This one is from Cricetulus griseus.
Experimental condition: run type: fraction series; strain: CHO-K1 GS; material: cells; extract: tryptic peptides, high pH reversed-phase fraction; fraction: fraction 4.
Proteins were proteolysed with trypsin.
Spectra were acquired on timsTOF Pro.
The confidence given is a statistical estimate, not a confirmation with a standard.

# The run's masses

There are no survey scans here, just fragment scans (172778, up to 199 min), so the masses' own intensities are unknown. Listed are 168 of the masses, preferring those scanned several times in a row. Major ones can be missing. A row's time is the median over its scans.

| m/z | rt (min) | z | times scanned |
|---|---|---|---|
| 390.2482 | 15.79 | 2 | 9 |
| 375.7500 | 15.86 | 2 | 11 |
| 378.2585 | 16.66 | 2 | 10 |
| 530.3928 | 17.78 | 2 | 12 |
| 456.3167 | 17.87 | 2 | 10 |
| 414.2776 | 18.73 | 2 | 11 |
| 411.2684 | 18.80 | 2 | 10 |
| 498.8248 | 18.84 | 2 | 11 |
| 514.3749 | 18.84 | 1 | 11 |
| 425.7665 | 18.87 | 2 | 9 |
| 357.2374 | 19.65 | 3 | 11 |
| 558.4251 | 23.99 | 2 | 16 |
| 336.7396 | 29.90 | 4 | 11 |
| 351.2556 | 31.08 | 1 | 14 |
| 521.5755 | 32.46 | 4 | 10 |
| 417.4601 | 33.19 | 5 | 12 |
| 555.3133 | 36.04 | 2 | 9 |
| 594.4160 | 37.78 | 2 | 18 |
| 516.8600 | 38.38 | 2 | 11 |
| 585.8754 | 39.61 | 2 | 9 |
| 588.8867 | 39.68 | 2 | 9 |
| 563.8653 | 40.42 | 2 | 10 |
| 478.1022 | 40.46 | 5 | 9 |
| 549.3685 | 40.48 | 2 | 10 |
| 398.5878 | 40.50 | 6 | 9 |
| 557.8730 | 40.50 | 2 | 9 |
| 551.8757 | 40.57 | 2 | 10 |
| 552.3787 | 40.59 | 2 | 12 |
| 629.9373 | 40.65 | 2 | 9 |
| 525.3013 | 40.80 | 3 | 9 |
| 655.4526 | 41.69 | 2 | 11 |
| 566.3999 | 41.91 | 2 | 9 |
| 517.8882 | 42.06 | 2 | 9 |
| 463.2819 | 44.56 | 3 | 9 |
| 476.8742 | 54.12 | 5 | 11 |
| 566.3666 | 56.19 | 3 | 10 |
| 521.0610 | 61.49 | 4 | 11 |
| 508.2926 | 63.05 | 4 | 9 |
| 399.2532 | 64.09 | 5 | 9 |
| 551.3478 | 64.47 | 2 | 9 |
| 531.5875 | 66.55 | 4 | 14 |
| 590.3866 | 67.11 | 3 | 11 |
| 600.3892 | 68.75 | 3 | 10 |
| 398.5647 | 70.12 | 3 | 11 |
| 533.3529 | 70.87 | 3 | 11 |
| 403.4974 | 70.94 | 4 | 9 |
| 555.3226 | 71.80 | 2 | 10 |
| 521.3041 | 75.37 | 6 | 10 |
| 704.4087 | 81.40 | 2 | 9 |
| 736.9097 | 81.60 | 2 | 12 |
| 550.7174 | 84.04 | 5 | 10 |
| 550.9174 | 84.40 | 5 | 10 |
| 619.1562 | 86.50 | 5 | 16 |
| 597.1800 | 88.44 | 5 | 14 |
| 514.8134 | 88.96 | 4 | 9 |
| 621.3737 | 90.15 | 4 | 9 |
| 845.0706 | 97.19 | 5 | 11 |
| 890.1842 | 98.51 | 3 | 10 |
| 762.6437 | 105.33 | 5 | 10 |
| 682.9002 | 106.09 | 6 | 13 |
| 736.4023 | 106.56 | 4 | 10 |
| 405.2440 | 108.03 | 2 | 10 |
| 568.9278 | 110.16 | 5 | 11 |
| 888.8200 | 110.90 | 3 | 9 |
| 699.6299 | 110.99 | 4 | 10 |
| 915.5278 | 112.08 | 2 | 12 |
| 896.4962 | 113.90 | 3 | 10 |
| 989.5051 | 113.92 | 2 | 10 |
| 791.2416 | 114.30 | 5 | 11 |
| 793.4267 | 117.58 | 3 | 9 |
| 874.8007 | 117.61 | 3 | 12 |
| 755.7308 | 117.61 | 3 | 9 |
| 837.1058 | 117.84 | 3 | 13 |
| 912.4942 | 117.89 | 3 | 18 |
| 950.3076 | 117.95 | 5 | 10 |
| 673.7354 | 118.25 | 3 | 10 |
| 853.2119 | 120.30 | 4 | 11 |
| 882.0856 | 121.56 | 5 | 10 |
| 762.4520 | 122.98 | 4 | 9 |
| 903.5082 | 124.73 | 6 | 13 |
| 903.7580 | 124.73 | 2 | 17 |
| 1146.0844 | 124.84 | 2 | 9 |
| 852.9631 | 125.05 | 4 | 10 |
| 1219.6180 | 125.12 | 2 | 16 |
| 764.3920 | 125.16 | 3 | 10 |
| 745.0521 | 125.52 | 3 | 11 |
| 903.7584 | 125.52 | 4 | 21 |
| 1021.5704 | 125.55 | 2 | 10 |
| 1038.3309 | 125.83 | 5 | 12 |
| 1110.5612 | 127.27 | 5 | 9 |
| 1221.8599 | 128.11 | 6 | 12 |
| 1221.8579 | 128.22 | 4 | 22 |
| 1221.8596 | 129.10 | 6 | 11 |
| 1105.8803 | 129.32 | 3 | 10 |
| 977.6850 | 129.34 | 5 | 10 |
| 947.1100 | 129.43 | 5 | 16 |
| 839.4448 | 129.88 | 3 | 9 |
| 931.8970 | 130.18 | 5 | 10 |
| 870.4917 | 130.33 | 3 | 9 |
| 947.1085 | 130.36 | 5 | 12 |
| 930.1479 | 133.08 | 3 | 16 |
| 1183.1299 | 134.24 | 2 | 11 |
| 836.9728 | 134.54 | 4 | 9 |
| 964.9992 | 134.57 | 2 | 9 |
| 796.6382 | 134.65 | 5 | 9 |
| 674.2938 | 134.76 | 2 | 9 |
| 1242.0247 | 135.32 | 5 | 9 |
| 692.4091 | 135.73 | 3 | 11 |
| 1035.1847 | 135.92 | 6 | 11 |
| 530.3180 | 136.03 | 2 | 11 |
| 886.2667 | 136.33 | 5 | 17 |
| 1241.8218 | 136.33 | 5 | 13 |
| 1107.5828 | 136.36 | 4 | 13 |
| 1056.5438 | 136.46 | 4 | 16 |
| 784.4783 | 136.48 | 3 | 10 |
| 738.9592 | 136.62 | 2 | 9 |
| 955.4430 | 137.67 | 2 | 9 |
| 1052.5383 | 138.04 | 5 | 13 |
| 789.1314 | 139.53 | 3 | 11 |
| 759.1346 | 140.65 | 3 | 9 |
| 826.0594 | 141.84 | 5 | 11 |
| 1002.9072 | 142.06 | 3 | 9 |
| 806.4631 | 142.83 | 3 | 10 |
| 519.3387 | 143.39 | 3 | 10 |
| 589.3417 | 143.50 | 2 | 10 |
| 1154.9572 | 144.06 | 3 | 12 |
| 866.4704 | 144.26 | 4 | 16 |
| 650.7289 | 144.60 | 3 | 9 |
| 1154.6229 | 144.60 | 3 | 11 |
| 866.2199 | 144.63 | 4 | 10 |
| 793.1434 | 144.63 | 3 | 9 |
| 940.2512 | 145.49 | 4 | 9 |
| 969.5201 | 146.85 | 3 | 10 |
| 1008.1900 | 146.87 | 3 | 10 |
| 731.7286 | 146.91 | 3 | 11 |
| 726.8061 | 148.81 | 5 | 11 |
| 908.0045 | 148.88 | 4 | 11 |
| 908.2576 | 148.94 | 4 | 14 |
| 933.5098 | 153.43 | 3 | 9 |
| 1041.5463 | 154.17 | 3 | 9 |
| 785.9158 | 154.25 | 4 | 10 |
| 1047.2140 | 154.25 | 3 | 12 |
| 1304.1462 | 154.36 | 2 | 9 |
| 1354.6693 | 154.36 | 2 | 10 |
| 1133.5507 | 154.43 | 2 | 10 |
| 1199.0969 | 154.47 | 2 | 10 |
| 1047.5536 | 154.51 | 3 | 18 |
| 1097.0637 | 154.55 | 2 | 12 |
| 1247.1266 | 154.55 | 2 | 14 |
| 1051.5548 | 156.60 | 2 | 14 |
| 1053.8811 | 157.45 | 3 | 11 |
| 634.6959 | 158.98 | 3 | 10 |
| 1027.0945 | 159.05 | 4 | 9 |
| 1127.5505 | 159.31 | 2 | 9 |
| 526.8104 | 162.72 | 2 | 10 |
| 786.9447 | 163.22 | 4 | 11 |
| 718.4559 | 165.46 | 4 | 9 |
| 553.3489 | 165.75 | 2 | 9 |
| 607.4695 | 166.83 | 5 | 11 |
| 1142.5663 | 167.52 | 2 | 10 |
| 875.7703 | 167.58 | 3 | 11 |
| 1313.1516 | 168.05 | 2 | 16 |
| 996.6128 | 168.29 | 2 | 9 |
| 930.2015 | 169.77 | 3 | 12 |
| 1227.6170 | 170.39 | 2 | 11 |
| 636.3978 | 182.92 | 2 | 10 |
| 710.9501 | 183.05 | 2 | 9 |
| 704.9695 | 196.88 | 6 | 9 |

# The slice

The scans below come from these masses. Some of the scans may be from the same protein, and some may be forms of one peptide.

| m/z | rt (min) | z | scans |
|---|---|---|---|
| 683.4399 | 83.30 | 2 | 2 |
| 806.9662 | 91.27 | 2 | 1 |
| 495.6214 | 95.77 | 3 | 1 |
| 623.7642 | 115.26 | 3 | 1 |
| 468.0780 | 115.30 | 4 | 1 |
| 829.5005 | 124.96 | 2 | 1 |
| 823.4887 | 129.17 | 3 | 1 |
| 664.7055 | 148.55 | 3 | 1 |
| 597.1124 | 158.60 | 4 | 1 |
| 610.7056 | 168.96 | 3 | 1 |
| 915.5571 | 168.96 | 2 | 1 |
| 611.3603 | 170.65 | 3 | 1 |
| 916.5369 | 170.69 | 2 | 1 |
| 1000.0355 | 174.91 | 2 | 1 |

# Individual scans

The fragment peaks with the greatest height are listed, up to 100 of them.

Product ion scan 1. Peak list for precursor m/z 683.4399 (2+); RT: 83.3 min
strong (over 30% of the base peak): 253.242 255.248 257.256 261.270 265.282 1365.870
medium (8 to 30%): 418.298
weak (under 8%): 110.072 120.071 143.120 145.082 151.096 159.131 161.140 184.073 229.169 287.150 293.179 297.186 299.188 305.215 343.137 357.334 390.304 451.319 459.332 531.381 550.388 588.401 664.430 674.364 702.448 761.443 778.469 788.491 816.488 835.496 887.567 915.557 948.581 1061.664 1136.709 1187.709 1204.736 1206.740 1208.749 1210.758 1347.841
What each peak is: intact tag = 305.215, a1 = 390.304, b1 = 418.298, y1 = 451.319, b2 = 531.381, y2 = 550.388, b3 = 588.401, y3 = 664.430, b4 = 702.448, y4-17 = 761.443, y4 = 778.469, a5 = 788.491, b5 = 816.488, y5 = 835.496, a6 = 887.567, b6 = 915.557, y6 = 948.581, p = 1365.870
Best candidate: (tmtpro)-IIGNNVK(tmtpro), 0.90
Source protein: Glycerol-3-phosphate dehydrogenase [NAD(+)] (Gpd1l, A0A8C2QIW2)

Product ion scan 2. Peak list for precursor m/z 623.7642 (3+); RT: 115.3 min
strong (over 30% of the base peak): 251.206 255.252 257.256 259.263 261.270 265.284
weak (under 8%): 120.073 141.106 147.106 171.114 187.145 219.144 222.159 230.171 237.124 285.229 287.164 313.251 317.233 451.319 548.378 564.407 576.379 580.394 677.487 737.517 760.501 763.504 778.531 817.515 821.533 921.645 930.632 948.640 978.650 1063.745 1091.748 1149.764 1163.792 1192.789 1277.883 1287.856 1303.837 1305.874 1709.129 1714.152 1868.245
What each peak is: y1 = 451.319, y2 = 564.407, y3 = 677.487, b1 = 737.517, y4 = 778.531, b3 = 921.645, y6-18 = 930.632, y6 = 948.640, b4 = 978.650, a5 = 1063.745, b5 = 1091.748, b6 = 1192.789, a7 = 1277.883, b7-18 = 1287.856, b7 = 1305.874
Best candidate: (tmtpro)-K(tmtpro)ALGITLIK(tmtpro), 0.90
Source protein: Glycerol-3-phosphate dehydrogenase [NAD(+)] (Gpd1l, A0A8C2QIW2)

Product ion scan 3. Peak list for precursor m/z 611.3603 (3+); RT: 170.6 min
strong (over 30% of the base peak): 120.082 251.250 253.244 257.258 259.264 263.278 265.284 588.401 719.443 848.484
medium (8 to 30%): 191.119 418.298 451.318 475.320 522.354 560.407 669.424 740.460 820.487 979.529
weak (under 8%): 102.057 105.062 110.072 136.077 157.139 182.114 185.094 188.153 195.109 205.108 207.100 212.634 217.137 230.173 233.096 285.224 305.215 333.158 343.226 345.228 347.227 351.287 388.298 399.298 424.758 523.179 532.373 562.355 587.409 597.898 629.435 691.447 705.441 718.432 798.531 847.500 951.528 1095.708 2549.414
What each peak is: imm. F = 120.082, intact tag = 305.215, b1 = 418.298, y1 = 451.318, b2 = 475.320, y2 = 522.354, a3 = 560.407, b3 = 588.401, y3 = 669.424, a4 = 691.447, b4 = 719.443, y4 = 740.460, a5 = 820.487, b5 = 848.484, a6 = 951.528, b6 = 979.529
Best candidate: (tmtpro)-LGLMEMIAFAK(tmtpro), 0.99
Source protein: Glycerol-3-phosphate dehydrogenase [NAD(+)] (Gpd1l, A0A8C2QIW2)

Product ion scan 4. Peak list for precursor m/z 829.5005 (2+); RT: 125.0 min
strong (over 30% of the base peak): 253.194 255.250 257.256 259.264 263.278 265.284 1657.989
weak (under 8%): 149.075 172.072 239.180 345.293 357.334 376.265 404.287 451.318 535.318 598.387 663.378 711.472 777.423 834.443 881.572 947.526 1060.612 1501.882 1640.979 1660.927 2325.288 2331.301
What each peak is: y1 = 451.318, b2 = 535.318, y2 = 598.387, b3 = 663.378, y3 = 711.472, b4 = 777.423, b5 = 834.443, y5 = 881.572, b6 = 947.526, b7 = 1060.612, p = 1657.989
Best candidate: (tmtpro)-VMQNGLLFK(tmtpro), 0.90
Source protein: Glycerol-3-phosphate dehydrogenase [NAD(+)] (Gpd1l, A0A8C2QIW2)

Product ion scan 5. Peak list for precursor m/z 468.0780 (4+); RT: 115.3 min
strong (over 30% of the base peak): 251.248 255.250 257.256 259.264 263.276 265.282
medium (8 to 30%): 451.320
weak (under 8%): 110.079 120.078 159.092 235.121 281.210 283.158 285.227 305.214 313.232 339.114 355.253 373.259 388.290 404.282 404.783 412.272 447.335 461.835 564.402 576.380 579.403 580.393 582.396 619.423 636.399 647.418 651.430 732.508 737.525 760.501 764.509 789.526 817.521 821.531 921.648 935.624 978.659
The same neutral mass as scan 2, in a different charge state and at about the same time. Recurring here: that scan's b1, b3, b4, y1 and y2.
What each peak is: intact tag = 305.214, b2^2+ = 404.783, y1 = 451.320, y2 = 564.402, b1 = 737.525, b3 = 921.648, b4 = 978.659
Best candidate: (tmtpro)-K(tmtpro)ALGITLIK(tmtpro), 0.90
Source protein: Glycerol-3-phosphate dehydrogenase [NAD(+)] (Gpd1l, A0A8C2QIW2)

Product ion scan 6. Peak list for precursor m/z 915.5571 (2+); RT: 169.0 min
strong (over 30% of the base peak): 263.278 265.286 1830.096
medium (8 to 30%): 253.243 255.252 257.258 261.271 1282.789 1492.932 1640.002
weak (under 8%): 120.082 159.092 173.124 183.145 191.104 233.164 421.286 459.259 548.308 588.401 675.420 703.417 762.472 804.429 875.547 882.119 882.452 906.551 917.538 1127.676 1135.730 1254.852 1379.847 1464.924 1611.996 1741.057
What each peak is: imm. F = 120.082, y2 = 191.104, y5 = 548.308, b3 = 588.401, p-18^2+ = 906.551, y7 = 1127.676, b5 = 1135.730, b6 = 1282.789, b7 = 1379.847, b8 = 1492.932, b9 = 1640.002, b10 = 1741.057, p = 1830.096
Best candidate: (tmtpro)-GLLDK(tmtpro)FPLFTA, 0.99
Source protein: Glycerol-3-phosphate dehydrogenase [NAD(+)] (Gpd1l, A0A8C2QIW2)

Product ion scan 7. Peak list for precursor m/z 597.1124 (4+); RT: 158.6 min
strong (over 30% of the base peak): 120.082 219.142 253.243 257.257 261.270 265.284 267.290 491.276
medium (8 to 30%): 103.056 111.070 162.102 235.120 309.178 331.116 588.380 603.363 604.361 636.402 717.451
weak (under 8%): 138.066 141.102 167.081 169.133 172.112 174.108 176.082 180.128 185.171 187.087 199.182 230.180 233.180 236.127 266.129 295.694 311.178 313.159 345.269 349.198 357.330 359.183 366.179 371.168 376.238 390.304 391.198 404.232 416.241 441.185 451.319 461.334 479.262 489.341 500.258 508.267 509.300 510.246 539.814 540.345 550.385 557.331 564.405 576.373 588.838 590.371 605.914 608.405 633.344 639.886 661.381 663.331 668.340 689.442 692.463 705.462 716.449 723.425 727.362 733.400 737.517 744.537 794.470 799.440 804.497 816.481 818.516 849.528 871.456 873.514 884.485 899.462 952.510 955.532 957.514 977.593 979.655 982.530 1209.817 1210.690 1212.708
What each peak is: none made
Best candidate: not identified

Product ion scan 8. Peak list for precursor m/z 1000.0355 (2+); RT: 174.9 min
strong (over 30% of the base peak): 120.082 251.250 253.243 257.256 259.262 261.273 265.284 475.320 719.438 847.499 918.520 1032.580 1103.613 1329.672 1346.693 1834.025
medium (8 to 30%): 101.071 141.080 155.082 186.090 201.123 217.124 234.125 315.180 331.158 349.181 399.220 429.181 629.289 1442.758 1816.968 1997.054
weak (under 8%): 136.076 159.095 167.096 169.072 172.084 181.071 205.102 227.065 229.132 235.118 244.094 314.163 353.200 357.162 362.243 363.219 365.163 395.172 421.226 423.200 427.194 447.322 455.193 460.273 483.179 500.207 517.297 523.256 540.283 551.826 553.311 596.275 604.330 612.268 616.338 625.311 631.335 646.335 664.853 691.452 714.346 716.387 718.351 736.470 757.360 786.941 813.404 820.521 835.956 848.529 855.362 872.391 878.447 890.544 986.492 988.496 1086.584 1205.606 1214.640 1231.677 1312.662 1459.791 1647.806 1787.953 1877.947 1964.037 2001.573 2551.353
What each peak is: imm. Q = 101.071, imm. F = 120.082, internal QD = 244.094, b1 = 362.243, y3 = 427.194, a2 = 447.322, b2 = 475.320, y4-17 = 523.256, y4 = 540.283, b4 = 719.438, b5 = 847.499, y7-18 = 878.447, a6 = 890.544, b6 = 918.520, b7 = 1032.580, b8-17 = 1086.584, b8 = 1103.613, b9-17 = 1214.640, b9 = 1231.677, b10-17 = 1329.672, b10 = 1346.693, b11-17 = 1442.758, b11 = 1459.791, b14-17 = 1816.968
Best candidate: (tmtpro)-GLPFQANAQDIINFF, 0.99
Source protein: G-rich sequence factor 1 (Grsf1, A0A8C2MPR8)

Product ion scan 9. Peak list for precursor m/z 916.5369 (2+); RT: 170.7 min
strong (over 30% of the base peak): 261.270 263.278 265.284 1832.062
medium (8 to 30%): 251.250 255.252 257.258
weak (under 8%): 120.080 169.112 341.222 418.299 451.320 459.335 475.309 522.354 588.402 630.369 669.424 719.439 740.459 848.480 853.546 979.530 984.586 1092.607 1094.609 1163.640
Same neutral mass as scan 3, in a different charge state and at about the same time. Shared peaks include scan 3's b3, b4, b5, b6, y1, y2, y3 and y4.
What each peak is: imm. F = 120.080, b1 = 418.299, y1 = 451.320, y2 = 522.354, b3 = 588.402, y3 = 669.424, b4 = 719.439, y4 = 740.459, b5 = 848.480, y5 = 853.546, b6 = 979.530, y6 = 984.586, b7 = 1092.607, b8 = 1163.640, p = 1832.062
Best candidate: (tmtpro)-LGLMEMIAFAK(tmtpro), 0.90
Source protein: Glycerol-3-phosphate dehydrogenase [NAD(+)] (Gpd1l, A0A8C2QIW2)

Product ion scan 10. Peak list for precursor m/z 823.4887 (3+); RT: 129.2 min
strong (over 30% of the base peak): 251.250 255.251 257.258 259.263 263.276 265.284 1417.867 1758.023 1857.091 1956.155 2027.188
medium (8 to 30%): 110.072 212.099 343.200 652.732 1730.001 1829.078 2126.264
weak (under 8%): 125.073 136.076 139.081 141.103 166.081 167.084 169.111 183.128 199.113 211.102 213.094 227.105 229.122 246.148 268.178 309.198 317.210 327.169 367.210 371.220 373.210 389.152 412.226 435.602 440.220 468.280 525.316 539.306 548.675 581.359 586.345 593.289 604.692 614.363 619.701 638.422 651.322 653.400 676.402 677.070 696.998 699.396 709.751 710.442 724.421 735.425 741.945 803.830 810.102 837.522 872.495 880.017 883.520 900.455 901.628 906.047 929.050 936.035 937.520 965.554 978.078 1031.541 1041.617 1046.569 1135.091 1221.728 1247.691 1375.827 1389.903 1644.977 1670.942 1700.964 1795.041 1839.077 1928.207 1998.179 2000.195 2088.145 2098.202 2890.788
What each peak is: imm. H = 110.072, imm. Y = 136.076, internal PE = 227.105, y2-17 = 229.122, y2 = 246.148, y3 = 343.200, b1 = 468.280, b2 = 581.359, b4 = 735.425, internal PGHK(tmtpro)L = 837.522, b5 = 872.495, b11^2+ = 929.050, y15-17^2+ = 936.035, b7 = 1417.867, b10 = 1758.023, b11-18 = 1839.077, b11 = 1857.091, b12 = 1956.155, b13 = 2027.188, b14 = 2126.264
Best candidate: (tmtpro)-YLPGHK(tmtpro)LPENVVAVPNL, 0.99
Source protein: Glycerol-3-phosphate dehydrogenase [NAD(+)] (Gpd1l, A0A8C2QIW2)

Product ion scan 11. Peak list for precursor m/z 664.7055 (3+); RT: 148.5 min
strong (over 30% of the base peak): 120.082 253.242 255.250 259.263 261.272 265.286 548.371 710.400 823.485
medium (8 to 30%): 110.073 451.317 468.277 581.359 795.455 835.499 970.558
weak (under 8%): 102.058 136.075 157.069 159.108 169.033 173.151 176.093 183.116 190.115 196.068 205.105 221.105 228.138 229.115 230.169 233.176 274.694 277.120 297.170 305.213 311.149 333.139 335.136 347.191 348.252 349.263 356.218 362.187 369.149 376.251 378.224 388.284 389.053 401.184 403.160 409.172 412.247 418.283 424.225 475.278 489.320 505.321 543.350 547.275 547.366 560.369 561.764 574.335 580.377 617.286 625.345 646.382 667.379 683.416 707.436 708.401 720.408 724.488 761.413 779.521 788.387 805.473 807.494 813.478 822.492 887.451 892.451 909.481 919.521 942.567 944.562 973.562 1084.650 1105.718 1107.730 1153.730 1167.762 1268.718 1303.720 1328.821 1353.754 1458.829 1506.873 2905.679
What each peak is: imm. F = 120.082, imm. Y = 136.075, y2^2+ = 274.694, intact tag = 305.213, internal IEL = 356.218, y1 = 451.317, b1 = 468.277, y2 = 548.371, b2 = 581.359, y3 = 708.401, b3 = 710.400, b4-18 = 805.473, b4 = 823.485, y5-17 = 892.451, y5 = 909.481, b5 = 970.558
Best candidate: (tmtpro)-YIELFLNSC(cam)PK(tmtpro), 0.99
Source protein: G-rich sequence factor 1 (Grsf1, A0A8C2MPR8)

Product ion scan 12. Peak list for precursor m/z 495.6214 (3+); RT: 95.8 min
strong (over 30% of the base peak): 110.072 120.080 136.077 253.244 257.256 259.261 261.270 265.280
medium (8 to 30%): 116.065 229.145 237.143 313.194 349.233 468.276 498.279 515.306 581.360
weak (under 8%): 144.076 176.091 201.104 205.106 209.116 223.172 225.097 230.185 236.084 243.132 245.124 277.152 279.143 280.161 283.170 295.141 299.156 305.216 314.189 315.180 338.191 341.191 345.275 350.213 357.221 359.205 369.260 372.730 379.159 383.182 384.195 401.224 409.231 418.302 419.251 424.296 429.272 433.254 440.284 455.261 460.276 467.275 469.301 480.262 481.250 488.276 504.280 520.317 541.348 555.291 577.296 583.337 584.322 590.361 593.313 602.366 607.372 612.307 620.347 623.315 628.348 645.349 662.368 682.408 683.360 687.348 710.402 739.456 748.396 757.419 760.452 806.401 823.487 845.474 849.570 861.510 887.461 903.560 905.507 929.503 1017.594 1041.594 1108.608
What each peak is: imm. F = 120.080, imm. Y = 136.077, intact tag = 305.216, y2-17 = 314.189, internal PSR = 341.191, y3-17 = 401.224, a1 = 440.284, b1 = 468.276, y4-17 = 498.279, y4 = 515.306, b2 = 581.360, y5-17 = 645.349, y5 = 662.368, a3 = 682.408, b3 = 710.402, b4 = 823.487
Best candidate: (tmtpro)-YIEIFPSRR, 0.98
Source protein: G-rich sequence factor 1 (Grsf1, A0A8C2MPR8)

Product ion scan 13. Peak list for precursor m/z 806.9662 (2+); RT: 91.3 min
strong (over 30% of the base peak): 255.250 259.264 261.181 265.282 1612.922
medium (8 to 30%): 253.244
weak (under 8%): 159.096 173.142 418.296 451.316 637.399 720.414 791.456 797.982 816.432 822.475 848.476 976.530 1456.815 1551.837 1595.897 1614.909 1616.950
What each peak is: b1 = 418.296, y1 = 451.316, y2 = 637.399, b4 = 720.414, b5 = 791.456, y4 = 822.475, b6 = 848.476, b7 = 976.530, p = 1612.922
Best candidate: (tmtpro)-LSTNAGQWK(tmtpro), 0.90
Source protein: Armadillo-like helical domain containing 3 (Armh3, A0A8C2M7P7)

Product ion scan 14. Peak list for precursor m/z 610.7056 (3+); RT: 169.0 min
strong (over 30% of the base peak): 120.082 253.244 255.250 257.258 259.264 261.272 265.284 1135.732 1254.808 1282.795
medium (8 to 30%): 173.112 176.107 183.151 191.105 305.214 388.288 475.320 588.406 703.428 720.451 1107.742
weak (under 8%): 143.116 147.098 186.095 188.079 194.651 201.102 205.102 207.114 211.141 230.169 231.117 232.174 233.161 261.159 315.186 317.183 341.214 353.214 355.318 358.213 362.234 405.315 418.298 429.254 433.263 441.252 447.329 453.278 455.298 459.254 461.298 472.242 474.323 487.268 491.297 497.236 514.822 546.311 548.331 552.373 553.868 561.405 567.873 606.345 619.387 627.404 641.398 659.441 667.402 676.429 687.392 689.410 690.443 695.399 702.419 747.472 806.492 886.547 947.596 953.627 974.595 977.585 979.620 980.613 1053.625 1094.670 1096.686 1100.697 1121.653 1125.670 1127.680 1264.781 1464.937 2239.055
Same neutral mass as scan 6, in a different charge state and at about the same time. Shared peaks include scan 6's b3, b5, b6, y2 and y7.
What each peak is: imm. F = 120.082, y2 = 191.105, intact tag = 305.214, internal FPL = 358.213, b1 = 362.234, a2 = 447.329, b2 = 475.320, b3 = 588.406, b7^2+ = 690.443, b4 = 703.428, a5 = 1107.742, y7 = 1127.680, b5 = 1135.732, a6 = 1254.808, b6-18 = 1264.781, b6 = 1282.795
Best candidate: (tmtpro)-GLLDK(tmtpro)FPLFTA, 0.99
Source protein: Glycerol-3-phosphate dehydrogenase [NAD(+)] (Gpd1l, A0A8C2QIW2)

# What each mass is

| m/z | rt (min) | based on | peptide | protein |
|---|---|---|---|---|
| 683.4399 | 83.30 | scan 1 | (tmtpro)-IIGNNVK(tmtpro) | Gpd1l |
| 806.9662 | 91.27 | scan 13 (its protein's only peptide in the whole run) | (tmtpro)-LSTNAGQWK(tmtpro) | Armh3 (rests on one peptide) |
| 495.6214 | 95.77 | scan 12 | (tmtpro)-YIEIFPSRR | Grsf1 |
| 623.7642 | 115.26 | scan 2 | (tmtpro)-K(tmtpro)ALGITLIK(tmtpro) | Gpd1l |
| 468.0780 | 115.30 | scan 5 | (tmtpro)-K(tmtpro)ALGITLIK(tmtpro) | Gpd1l |
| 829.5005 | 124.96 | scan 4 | (tmtpro)-VMQNGLLFK(tmtpro) | Gpd1l |
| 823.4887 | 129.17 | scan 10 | (tmtpro)-YLPGHK(tmtpro)LPENVVAVPNL | Gpd1l |
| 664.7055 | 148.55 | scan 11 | (tmtpro)-YIELFLNSC(cam)PK(tmtpro) | Grsf1 |
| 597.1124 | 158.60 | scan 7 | unknown | - |
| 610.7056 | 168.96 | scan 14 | (tmtpro)-GLLDK(tmtpro)FPLFTA | Gpd1l |
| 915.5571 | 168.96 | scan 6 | (tmtpro)-GLLDK(tmtpro)FPLFTA | Gpd1l |
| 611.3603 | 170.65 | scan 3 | (tmtpro)-LGLMEMIAFAK(tmtpro) | Gpd1l |
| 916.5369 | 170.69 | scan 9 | (tmtpro)-LGLMEMIAFAK(tmtpro) | Gpd1l |
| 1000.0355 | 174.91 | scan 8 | (tmtpro)-GLPFQANAQDIINFF | Grsf1 |

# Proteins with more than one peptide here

- Scans 1, 2, 3, 4, 5, 6, 9, 10 and 14: 6 peptides of Glycerol-3-phosphate dehydrogenase [NAD(+)] (Gpd1l, A0A8C2QIW2). These scans cover residues 23-29, 65-81, 114-122, 172-180, 232-242 and 316-326 of its 351 residues.
- Scans 8, 11 and 12: 3 peptides of G-rich sequence factor 1 (Grsf1, A0A8C2MPR8). These scans cover residues 329-337, 418-432 and 479-489 of its 491 residues.